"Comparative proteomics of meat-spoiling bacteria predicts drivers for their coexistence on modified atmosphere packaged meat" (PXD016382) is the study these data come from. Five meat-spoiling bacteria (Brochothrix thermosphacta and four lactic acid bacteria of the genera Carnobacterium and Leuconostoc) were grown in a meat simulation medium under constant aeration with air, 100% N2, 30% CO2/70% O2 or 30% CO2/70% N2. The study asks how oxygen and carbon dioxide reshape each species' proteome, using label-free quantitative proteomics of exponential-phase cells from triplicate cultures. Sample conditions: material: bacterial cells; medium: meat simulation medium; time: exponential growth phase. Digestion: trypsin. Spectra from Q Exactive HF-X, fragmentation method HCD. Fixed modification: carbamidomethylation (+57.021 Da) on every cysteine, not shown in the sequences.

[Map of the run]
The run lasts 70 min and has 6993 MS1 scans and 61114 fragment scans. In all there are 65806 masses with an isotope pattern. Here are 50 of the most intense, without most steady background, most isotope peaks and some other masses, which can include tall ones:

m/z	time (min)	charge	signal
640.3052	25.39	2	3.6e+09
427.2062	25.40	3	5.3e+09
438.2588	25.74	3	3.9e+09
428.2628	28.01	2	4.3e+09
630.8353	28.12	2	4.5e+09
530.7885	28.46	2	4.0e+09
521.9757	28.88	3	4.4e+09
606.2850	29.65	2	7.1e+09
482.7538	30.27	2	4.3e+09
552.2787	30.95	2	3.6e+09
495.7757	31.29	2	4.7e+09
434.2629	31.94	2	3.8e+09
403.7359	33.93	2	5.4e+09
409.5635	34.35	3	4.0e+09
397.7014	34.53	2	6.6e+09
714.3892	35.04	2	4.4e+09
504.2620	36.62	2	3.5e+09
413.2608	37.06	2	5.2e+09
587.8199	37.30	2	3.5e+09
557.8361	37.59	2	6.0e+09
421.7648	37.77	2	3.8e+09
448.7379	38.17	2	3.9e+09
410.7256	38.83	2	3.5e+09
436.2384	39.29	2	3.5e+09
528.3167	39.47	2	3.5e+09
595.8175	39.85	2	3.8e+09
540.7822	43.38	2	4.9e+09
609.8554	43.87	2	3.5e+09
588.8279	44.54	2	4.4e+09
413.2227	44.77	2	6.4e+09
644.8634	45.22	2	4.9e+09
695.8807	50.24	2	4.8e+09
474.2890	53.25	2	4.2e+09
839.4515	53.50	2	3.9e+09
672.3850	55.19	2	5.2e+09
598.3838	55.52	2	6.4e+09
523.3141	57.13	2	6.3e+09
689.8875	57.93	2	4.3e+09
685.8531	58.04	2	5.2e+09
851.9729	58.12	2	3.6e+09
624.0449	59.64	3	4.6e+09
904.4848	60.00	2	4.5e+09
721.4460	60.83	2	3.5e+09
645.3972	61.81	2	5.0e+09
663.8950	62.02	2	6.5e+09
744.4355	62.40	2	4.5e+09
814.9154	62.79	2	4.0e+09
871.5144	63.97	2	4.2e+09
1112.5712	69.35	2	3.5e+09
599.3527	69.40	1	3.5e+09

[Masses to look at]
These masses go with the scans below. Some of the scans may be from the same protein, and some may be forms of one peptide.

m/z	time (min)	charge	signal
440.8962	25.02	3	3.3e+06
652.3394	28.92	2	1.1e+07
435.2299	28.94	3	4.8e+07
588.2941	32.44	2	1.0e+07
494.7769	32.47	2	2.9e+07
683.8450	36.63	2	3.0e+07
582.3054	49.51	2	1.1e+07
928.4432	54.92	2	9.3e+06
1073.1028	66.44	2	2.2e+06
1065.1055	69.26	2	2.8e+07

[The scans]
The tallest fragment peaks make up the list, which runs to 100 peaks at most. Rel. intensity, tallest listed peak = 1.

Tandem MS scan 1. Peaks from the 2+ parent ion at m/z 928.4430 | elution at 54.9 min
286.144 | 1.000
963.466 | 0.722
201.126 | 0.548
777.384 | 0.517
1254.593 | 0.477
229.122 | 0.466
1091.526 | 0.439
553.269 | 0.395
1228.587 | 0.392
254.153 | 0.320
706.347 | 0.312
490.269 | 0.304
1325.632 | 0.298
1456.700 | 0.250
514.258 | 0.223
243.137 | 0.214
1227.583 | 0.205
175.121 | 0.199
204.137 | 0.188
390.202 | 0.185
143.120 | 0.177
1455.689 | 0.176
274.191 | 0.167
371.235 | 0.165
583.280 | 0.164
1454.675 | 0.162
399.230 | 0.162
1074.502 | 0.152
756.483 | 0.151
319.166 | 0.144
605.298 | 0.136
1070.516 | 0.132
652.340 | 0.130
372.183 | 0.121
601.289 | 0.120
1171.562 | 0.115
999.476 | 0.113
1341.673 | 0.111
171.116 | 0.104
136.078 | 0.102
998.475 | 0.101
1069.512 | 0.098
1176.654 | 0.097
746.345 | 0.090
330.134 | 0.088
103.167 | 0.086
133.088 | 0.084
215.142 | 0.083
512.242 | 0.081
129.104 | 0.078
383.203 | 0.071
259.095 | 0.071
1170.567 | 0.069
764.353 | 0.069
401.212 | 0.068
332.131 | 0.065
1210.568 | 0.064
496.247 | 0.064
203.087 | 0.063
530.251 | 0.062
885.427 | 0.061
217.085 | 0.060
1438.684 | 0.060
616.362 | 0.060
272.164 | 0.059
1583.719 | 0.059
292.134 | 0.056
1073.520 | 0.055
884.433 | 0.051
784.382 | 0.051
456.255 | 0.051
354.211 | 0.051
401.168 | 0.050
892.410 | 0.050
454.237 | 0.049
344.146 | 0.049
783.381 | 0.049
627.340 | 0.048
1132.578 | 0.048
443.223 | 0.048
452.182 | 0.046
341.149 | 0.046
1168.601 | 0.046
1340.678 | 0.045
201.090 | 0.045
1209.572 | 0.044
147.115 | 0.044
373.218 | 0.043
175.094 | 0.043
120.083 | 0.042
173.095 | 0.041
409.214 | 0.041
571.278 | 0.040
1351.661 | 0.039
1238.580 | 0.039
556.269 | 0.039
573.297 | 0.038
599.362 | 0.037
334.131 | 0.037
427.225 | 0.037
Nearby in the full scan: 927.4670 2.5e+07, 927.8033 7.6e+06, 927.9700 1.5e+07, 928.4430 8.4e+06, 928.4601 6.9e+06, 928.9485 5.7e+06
Possible peptides:
* GTLEEAYQWATDSEVR selected as M+1 | 98%
Fragment matches:
136.078	imm Y
175.121	y1
254.153	b3-18
272.164	b3
274.191	y2
330.134	internal-EEA
372.183	internal-LEE
401.212	b4
443.223	internal-LEEA
490.269	y4
512.242	b5-18
530.251	b5
573.297	a6
583.280	b6-18
601.289	b6
605.298	y5
706.347	y6
746.345	b7-18
764.353	b7
777.384	y7
892.410	b8
963.466	y8
1073.520	y9-18
1074.502	y9-17
1091.526	y9
1254.593	y10
1325.632	y11
1454.675	y12
1455.689	y12 isotope
1456.700	y12 2nd isotope
1583.719	y13

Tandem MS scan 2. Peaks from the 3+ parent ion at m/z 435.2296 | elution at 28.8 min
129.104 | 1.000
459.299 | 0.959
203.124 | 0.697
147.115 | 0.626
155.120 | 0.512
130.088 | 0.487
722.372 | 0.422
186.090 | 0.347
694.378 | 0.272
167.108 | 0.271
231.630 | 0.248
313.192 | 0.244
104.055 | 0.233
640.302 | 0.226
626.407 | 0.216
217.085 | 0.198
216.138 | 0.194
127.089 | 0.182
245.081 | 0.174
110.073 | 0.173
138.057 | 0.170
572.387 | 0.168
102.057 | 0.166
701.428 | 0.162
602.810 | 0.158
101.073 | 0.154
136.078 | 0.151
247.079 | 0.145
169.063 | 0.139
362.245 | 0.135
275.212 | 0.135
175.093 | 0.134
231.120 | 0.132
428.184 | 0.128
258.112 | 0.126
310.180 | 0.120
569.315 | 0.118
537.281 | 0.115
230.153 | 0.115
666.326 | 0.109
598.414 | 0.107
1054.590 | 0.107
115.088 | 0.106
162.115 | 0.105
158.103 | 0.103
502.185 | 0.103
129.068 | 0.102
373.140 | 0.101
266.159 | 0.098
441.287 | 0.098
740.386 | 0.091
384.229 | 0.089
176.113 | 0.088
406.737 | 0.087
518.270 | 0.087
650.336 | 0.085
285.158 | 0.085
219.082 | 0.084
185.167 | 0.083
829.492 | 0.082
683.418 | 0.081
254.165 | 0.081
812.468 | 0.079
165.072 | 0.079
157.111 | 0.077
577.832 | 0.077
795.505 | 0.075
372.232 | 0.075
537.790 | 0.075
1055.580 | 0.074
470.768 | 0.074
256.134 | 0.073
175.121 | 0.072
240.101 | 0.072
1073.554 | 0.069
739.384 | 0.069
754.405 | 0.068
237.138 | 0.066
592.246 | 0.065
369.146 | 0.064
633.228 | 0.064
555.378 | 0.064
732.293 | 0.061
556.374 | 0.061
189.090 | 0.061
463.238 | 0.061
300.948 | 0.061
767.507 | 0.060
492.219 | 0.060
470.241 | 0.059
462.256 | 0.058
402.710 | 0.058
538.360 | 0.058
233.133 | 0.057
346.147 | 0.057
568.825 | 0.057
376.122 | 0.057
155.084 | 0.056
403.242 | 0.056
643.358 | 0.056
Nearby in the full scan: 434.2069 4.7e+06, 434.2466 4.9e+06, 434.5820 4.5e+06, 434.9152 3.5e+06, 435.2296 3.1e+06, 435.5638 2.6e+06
Possible peptides:
* VMDEQELPSKK | 99%
Fragment matches:
101.073	imm Q
102.057	imm E
104.055	imm M
129.104	y1-18
130.088	y1-17
147.115	y1
203.124	a2
230.153	y4^2
231.120	b2
275.212	y2
313.192	internal-PSK
346.147	b3
362.245	y3
373.140	internal-DEQ
376.122	internal-MDE
406.737	y7-17^2
441.287	y4-18
459.299	y4
470.768	y8-18^2
502.185	internal-DEQE
537.281	y9^2
572.387	y5
602.810	y10^2
683.418	y6-18
701.428	y6
732.293	b6
812.468	y7-17
829.492	y7
1073.554	y9

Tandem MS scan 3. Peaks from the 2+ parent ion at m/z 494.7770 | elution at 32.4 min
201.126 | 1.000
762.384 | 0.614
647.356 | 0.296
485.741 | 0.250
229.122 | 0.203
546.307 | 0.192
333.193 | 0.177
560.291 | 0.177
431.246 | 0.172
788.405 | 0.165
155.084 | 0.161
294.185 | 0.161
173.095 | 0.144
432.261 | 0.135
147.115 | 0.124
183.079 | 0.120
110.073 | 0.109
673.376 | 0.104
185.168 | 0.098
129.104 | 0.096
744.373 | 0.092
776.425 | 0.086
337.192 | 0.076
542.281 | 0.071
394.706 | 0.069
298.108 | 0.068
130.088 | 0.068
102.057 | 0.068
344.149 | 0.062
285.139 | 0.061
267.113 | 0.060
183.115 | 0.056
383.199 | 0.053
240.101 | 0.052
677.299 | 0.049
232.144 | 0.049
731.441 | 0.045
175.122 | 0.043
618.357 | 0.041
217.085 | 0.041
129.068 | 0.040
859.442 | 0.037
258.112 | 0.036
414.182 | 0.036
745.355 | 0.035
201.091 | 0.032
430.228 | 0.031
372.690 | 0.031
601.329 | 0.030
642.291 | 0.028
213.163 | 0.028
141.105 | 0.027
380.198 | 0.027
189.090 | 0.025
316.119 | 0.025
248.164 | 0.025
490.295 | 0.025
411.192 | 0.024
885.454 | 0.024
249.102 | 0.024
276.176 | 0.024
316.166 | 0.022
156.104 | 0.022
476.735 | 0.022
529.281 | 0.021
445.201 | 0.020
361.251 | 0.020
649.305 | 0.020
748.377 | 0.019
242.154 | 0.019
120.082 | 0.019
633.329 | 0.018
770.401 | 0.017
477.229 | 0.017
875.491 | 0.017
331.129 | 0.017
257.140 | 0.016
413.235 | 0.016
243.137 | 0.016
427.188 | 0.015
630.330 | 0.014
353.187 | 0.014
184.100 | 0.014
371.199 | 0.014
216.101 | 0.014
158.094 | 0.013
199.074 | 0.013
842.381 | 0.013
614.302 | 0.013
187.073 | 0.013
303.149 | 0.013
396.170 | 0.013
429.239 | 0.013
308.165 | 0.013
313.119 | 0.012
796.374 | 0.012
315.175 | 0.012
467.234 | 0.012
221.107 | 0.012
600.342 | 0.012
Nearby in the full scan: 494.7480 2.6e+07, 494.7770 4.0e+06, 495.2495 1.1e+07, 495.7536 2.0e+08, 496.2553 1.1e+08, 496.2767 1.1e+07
Possible peptides:
* EQIQELTK | 90%
Fragment matches:
102.057	a1
129.104	y1-18
130.088	y1-17
147.115	y1
240.101	b2-18
248.164	y2
258.112	b2
353.187	b3-18
361.251	y3
371.199	b3
490.295	y4
600.342	y5-18
601.329	y5-17
618.357	y5
731.441	y6
Likely also present: DLDTNVTGR, charge 2, m/z 495.75; its peaks: y1 175.122, b2 229.122, y2 232.144, y3 333.193, b3 344.149, y4 432.261, b4 445.201, y5 546.307, y6 647.356, y7 762.384

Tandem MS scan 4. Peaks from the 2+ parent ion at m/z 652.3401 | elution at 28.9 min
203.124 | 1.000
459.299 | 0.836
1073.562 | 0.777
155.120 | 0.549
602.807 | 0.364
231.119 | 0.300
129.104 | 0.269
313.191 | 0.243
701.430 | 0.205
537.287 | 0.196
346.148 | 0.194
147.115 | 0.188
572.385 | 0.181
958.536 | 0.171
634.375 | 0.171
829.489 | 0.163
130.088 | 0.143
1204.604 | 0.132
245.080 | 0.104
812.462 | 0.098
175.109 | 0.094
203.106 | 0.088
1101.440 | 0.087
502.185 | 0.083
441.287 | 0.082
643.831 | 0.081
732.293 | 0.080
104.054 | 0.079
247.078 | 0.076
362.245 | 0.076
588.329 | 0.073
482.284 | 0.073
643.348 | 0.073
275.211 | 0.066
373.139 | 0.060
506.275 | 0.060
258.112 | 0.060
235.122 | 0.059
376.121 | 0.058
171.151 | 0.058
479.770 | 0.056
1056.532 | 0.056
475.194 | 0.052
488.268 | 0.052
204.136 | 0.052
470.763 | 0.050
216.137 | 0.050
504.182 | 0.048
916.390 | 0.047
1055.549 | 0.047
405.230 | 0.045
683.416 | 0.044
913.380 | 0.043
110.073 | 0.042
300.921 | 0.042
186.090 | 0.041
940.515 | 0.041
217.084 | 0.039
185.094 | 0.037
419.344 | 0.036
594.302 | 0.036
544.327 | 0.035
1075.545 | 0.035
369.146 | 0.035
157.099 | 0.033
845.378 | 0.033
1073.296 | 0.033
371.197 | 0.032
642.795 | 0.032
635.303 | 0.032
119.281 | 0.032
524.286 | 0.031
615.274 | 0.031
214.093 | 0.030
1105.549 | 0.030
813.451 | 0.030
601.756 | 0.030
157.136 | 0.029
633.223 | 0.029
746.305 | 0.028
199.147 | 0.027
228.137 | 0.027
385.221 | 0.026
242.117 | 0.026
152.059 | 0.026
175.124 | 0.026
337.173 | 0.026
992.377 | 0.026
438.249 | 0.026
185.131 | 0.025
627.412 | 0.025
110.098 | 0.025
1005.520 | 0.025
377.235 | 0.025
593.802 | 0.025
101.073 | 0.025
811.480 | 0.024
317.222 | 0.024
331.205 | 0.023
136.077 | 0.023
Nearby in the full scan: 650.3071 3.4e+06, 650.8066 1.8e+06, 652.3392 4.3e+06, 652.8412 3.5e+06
Same neutral mass as scan 2, in a different charge state and at about the same time. The peaks in common include that scan's y3, y4, y5, y6, y7, y9, y9^2 and y10^2.
Possible peptides:
* VMDEQELPSKK | 99%
Fragment matches:
101.073	imm Q
104.054	imm M
129.104	y1-18
130.088	y1-17
147.115	y1
157.099	internal-PS-28
185.094	internal-PS
203.124	a2
216.137	internal-SK
217.084	internal-DE-28
231.119	b2
245.080	internal-DE
247.078	internal-MD
258.112	internal-EQ
275.211	y2
313.191	internal-PSK
346.148	b3
362.245	y3
371.197	internal-QEL
373.139	internal-DEQ
376.121	internal-MDE
441.287	y4-18
459.299	y4
470.763	y8-18^2
475.194	b4
479.770	y8^2
502.185	internal-DEQE
504.182	internal-MDEQ
537.287	y9^2
572.385	y5
593.802	y10-18^2
594.302	y10-18^2 isotope
602.807	y10^2
643.831	parent-17^2
683.416	y6-18
701.430	y6
732.293	b6
811.480	y7-18
812.462	y7-17
829.489	y7
845.378	b7
940.515	y8-18
958.536	y8
1055.549	y9-18
1056.532	y9-17
1073.562	y9
1204.604	y10

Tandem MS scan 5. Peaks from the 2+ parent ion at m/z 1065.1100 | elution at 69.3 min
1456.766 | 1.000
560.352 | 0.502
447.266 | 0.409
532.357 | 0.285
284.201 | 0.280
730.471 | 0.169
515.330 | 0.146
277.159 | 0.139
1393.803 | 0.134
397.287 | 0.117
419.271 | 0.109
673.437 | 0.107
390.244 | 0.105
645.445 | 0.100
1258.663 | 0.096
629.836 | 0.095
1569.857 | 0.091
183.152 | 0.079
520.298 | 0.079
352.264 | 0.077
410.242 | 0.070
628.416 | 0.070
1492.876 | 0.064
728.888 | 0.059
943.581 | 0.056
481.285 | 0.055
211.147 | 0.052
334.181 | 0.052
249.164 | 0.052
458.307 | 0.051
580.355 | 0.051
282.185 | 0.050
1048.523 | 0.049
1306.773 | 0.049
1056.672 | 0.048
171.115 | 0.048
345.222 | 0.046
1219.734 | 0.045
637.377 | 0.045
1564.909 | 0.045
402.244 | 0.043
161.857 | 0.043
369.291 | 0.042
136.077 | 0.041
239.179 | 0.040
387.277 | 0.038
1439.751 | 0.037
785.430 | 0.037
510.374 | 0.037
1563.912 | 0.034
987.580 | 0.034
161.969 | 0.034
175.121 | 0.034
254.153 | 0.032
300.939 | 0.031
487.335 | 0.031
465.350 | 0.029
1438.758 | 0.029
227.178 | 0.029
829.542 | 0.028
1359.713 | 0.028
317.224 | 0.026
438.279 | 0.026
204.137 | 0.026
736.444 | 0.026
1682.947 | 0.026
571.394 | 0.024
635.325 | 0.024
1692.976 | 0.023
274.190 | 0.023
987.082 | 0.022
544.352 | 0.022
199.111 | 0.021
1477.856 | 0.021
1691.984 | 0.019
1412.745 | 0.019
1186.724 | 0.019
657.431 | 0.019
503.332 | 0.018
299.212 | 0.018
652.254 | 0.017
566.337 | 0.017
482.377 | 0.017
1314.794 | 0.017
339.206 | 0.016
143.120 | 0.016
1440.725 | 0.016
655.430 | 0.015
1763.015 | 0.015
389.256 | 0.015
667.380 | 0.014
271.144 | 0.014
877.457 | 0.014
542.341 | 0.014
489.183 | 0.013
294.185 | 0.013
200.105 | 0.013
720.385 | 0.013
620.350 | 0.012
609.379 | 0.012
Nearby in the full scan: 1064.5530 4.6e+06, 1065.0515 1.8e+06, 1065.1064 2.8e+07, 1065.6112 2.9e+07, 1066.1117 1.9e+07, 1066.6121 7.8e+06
Possible peptides:
* GILYLIPTPIGNLEDMTLR | 90%
Fragment matches:
136.077	imm Y
143.120	a2
171.115	b2
175.121	y1
183.152	internal-IP-28
199.111	internal-PT
211.147	internal-IP
227.178	internal-IL
249.164	internal-LY-28
277.159	internal-LY
284.201	b3
389.256	y3
390.244	internal-ILY
419.271	a4
447.266	b4
503.332	internal-ILYL
520.298	y4
532.357	a5
542.341	b5-18
560.352	b5
629.836	y11^2
635.325	y5
645.445	a6
655.430	b6-18
673.437	b6
728.888	y13^2
785.430	y14^2
877.457	y7
1048.523	y9
1258.663	y11
1359.713	y12
1438.758	y13-18
1439.751	y13-17
1456.766	y13
1477.856	b14-17
1569.857	y14
1682.947	y15

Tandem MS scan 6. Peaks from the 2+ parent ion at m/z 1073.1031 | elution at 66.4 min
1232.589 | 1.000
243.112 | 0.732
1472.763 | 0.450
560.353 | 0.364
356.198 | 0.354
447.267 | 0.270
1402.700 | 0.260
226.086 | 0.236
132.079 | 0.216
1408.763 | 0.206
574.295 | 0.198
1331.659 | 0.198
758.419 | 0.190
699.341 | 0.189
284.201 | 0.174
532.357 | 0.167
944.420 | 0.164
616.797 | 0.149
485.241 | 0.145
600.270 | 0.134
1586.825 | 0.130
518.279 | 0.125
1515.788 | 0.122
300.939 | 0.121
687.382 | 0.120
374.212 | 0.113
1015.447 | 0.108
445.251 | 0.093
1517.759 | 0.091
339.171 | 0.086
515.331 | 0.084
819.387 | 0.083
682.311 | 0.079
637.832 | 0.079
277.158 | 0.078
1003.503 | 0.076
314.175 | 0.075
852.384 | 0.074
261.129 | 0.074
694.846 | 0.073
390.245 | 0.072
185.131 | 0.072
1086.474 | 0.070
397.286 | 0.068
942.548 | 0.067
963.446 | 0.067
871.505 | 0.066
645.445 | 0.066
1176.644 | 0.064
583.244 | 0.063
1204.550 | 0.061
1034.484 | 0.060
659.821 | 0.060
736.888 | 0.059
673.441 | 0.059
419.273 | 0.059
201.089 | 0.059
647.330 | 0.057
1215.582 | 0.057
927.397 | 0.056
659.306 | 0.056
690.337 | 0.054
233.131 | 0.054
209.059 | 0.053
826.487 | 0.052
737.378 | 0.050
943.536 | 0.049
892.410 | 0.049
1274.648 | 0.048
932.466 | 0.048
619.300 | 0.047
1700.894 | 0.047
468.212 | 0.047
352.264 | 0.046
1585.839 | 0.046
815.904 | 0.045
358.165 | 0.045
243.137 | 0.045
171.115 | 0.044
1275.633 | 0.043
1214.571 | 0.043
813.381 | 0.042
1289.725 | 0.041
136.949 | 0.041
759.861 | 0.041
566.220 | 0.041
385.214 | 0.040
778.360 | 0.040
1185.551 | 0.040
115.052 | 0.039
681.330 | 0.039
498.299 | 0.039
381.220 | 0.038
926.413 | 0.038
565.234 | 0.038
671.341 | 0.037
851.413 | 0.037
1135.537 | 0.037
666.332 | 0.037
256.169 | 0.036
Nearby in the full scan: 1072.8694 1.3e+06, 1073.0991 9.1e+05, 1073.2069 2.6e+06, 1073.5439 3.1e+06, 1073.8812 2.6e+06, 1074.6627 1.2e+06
Compared with scan 5, this peptide measures about 15.99 Da heavier. Recurring here: that scan's b2, b3, b4, b5 and b6. Shifted by that mass, divided by the ion's charge: that scan's y11 to 1274.648, y11^2 to 637.832, y13 to 1472.763, y13^2 to 736.888, y14 to 1585.839.
Possible peptides:
* GILYLIPTPIGNLEDM(+15.99)TLR | 90%
Fragment matches:
171.115	b2
284.201	b3
419.273	a4
447.267	b4
518.279	y4-18
532.357	a5
560.353	b5
637.832	y11^2
645.445	a6
673.441	b6
736.888	y13^2
1274.648	y11
1408.763	y13-64
1472.763	y13
1585.839	y14

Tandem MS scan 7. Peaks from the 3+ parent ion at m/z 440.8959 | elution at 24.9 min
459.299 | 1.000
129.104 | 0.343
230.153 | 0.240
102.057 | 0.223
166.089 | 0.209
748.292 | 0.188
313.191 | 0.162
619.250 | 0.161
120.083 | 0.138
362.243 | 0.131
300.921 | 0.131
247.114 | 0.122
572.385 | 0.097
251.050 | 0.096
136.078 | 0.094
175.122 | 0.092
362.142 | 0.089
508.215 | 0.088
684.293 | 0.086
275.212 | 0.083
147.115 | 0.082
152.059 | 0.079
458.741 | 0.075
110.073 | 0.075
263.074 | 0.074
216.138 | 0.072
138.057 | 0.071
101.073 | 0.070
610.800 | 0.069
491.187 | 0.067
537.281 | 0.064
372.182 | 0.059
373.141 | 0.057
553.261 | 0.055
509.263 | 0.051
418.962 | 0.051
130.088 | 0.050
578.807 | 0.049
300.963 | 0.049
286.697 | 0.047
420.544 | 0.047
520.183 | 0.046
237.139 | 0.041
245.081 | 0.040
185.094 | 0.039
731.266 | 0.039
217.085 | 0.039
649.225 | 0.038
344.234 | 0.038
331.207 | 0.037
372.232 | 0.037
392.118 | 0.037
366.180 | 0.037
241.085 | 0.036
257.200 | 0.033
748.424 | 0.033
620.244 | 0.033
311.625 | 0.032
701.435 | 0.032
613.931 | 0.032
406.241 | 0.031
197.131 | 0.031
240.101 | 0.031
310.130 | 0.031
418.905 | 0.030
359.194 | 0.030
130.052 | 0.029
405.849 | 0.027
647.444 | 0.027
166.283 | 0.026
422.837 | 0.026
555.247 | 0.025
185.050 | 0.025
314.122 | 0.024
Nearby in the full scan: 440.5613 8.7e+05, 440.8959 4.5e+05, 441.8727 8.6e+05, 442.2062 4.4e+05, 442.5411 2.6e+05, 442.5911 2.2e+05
Possible peptides:
* VM(+15.99)DEQELPSKK selected as M+1 | 99%
Fragment matches:
101.073	imm Q
102.057	imm E
129.104	y1-18
130.088	y1-17
147.115	y1
185.094	internal-PS
216.138	internal-SK
217.085	internal-DE-28
230.153	y4^2
245.081	internal-DE
247.114	b2
257.200	y2-18
263.074	internal-M(+15.99)D
275.212	y2
286.697	y5^2
313.191	internal-PSK
344.234	y3-18
362.142	b3
362.243	y3
373.141	internal-DEQ
392.118	internal-M(+15.99)DE
406.241	y7-18^2
459.299	y4
491.187	b4
537.281	y9^2
555.247	b5-64
572.385	y5
578.807	y10-64^2
610.800	y10^2
619.250	b5
684.293	b6-64
701.435	y6
731.266	b6-17
748.292	b6

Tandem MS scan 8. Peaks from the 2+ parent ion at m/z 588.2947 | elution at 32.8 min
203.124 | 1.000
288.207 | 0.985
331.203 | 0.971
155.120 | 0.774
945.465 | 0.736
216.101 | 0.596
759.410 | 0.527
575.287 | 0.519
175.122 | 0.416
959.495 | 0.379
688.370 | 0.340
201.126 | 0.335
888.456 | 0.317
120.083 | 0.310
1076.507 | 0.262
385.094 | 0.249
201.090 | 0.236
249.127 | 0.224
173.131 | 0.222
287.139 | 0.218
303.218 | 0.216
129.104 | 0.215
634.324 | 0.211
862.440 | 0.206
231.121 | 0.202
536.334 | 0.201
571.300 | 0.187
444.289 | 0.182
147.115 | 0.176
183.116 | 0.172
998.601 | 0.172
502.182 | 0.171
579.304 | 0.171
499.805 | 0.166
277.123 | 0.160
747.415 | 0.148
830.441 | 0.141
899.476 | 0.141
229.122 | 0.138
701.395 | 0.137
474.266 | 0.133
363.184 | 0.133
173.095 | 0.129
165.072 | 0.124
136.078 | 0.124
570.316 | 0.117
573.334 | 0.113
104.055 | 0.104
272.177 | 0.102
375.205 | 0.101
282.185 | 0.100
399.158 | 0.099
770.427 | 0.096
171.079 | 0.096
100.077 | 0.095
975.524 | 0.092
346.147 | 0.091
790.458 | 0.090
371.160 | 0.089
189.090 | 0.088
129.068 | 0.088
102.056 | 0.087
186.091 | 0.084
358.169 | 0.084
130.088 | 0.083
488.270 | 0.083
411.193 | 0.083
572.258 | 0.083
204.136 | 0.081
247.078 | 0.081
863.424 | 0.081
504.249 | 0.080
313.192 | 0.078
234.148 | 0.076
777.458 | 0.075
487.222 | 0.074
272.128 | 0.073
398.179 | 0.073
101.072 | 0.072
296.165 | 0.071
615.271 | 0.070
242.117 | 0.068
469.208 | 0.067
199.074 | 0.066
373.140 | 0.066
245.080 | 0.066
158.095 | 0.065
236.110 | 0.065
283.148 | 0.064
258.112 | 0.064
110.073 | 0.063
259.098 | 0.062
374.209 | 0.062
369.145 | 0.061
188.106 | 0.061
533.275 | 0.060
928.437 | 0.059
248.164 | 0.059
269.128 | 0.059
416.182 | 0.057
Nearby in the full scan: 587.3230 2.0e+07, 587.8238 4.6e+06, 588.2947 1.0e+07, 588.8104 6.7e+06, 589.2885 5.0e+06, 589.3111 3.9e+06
Relative to scan 4, the neutral mass is about 128.09 Da lighter. The peaks in common include scan 4's b2, b3 and y1. Moved by the same mass: scan 4's y3 to 234.148 (y2 here), y4 to 331.203 (y3 here), y5 to 444.289 (y4 here), y6 to 573.334 (y5 here), y7 to 701.395 (y6 here).
Possible peptides:
* VMDEQELPSK | 99%
Fragment matches:
101.072	imm Q
102.056	imm E
104.055	imm M
129.104	y1-18
130.088	y1-17
147.115	y1
203.124	a2
231.121	b2
234.148	y2
313.192	y3-18
331.203	y3
346.147	b3
373.140	internal-DEQ
444.289	y4
502.182	internal-DEQE
573.334	y5
701.395	y6
830.441	y7
928.437	y8-17
945.465	y8
1076.507	y9
Likely also present: EALDLTDDKR, charge 2, m/z 588.31; its peaks: y1 175.122, b2 201.090, y2 303.218, y4 533.275, y5 634.324, y6 747.415, y7 862.440, y8 975.524

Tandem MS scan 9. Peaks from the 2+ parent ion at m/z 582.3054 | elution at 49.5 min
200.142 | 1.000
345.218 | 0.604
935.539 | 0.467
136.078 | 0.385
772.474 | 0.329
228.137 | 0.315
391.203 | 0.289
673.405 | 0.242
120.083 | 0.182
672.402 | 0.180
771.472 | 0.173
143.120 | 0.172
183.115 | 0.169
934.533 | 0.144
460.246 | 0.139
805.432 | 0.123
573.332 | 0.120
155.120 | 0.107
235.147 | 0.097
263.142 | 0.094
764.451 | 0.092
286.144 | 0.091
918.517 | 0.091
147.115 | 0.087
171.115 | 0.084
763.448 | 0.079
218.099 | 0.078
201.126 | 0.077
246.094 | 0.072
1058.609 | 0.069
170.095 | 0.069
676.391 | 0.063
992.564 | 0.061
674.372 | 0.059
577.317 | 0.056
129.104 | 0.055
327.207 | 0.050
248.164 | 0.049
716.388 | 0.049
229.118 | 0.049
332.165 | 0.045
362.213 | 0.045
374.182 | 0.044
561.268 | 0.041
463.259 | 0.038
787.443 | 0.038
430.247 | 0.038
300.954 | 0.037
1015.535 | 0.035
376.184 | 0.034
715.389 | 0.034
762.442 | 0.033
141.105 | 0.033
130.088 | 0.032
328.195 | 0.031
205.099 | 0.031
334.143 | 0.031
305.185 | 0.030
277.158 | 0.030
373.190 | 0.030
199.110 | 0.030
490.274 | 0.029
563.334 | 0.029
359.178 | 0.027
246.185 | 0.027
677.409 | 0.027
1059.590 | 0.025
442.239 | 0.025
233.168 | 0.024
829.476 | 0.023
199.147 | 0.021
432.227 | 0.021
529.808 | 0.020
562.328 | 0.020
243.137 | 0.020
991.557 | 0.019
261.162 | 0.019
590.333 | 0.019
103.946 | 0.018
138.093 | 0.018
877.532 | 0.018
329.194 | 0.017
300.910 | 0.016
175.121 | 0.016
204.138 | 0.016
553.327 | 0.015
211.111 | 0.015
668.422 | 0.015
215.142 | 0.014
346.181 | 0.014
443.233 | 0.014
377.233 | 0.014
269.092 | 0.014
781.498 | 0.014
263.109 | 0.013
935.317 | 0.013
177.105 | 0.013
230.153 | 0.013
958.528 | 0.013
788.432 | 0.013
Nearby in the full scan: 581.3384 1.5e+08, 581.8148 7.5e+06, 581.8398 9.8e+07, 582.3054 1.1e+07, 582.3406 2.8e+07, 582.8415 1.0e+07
Possible peptides:
* NMIEVFGPTR | 90%
Fragment matches:
120.083	imm F
175.121	y1
218.099	a2
246.094	b2
359.178	b3
430.247	y4
577.317	y5
676.391	y6
805.432	y7
918.517	y8
Likely also present: NLYVVIDPTK, charge 2, m/z 581.34; its peaks: y1 147.115, b2 228.137, y2 248.164, y3 345.218, b3 391.203, y4 460.246, b4 490.274, y5 573.332, y6 672.402, y7 771.472, y8 934.533

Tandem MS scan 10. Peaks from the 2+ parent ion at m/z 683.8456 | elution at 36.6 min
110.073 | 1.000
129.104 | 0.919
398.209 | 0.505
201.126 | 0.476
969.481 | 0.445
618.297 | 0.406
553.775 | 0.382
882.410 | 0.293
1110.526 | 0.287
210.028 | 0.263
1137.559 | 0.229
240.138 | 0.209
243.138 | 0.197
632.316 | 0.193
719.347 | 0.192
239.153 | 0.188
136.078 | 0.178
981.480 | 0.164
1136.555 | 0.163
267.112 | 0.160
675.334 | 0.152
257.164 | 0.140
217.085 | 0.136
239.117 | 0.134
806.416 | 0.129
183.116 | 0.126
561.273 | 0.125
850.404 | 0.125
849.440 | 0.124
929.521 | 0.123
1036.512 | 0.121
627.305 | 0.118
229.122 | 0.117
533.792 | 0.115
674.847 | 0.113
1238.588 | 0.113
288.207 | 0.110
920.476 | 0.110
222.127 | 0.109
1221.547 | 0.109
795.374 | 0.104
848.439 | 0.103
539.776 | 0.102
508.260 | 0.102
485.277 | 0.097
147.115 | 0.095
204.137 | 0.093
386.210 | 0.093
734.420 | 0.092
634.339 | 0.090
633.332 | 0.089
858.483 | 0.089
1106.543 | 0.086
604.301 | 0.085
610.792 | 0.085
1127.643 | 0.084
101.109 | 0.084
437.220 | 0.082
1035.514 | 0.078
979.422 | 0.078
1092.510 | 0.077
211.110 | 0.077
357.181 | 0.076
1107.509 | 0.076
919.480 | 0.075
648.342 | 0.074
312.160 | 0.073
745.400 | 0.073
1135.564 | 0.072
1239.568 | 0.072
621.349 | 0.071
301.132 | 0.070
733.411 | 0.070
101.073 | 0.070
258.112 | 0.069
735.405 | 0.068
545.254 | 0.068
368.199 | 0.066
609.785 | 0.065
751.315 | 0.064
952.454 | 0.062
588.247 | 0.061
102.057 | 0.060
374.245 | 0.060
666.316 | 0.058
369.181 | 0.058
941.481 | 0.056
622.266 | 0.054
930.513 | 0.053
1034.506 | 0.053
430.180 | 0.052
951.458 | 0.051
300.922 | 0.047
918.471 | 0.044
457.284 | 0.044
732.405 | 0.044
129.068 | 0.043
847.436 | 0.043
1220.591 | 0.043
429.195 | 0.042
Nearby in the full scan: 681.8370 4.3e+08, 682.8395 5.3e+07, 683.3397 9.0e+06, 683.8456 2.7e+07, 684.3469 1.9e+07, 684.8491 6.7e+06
Possible peptides:
* KQEVYSAYHEL | 99%
Fragment matches:
101.073	imm Q
101.109	a1
102.057	imm E
110.073	imm H
136.078	imm Y
201.126	internal-EV-28
211.110	internal-EV-18
229.122	internal-EV
239.117	internal-HE-28
239.153	b2-18
240.138	b2-17
243.138	y2-18
257.164	b2
258.112	internal-QE
267.112	internal-HE
301.132	internal-YH
357.181	internal-QEV
368.199	b3-18
369.181	b3-17
386.210	b3
398.209	y3
430.180	internal-YHE
457.284	a4
485.277	b4
553.775	b9^2
561.273	y4
609.785	b10-17^2
610.792	y10-18^2
618.297	b10^2
632.316	y5
648.342	b5
675.334	parent-17^2
719.347	y6
806.416	b7
882.410	y7
941.481	a8
952.454	b8-17
969.481	b8
981.480	y8
1092.510	y9-18
1106.543	b9
1110.526	y9
1238.588	y10

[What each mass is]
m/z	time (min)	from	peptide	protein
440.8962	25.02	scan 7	VM(+15.99)DEQELPSKK selected as M+1	rsmI
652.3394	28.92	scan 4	VMDEQELPSKK	rsmI
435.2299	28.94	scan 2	VMDEQELPSKK	rsmI
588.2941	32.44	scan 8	VMDEQELPSK	rsmI
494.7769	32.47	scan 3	EQIQELTK	rsmI
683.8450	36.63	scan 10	KQEVYSAYHEL	rsmI
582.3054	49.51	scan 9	NMIEVFGPTR	rsmI
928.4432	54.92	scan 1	GTLEEAYQWATDSEVR selected as M+1	rsmI
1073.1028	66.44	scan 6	GILYLIPTPIGNLEDM(+15.99)TLR	rsmI
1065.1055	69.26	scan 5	GILYLIPTPIGNLEDMTLR	rsmI

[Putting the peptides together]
- Scans 1, 2, 3, 4, 5, 6, 7, 8, 9 and 10: 7 peptides of Ribosomal RNA small subunit methyltransferase I (rsmI, A0AAW8R5R4). These scans cover residues 14-32, 153-160, 183-192, 210-225, 259-269 and 282-292 of its 292 residues.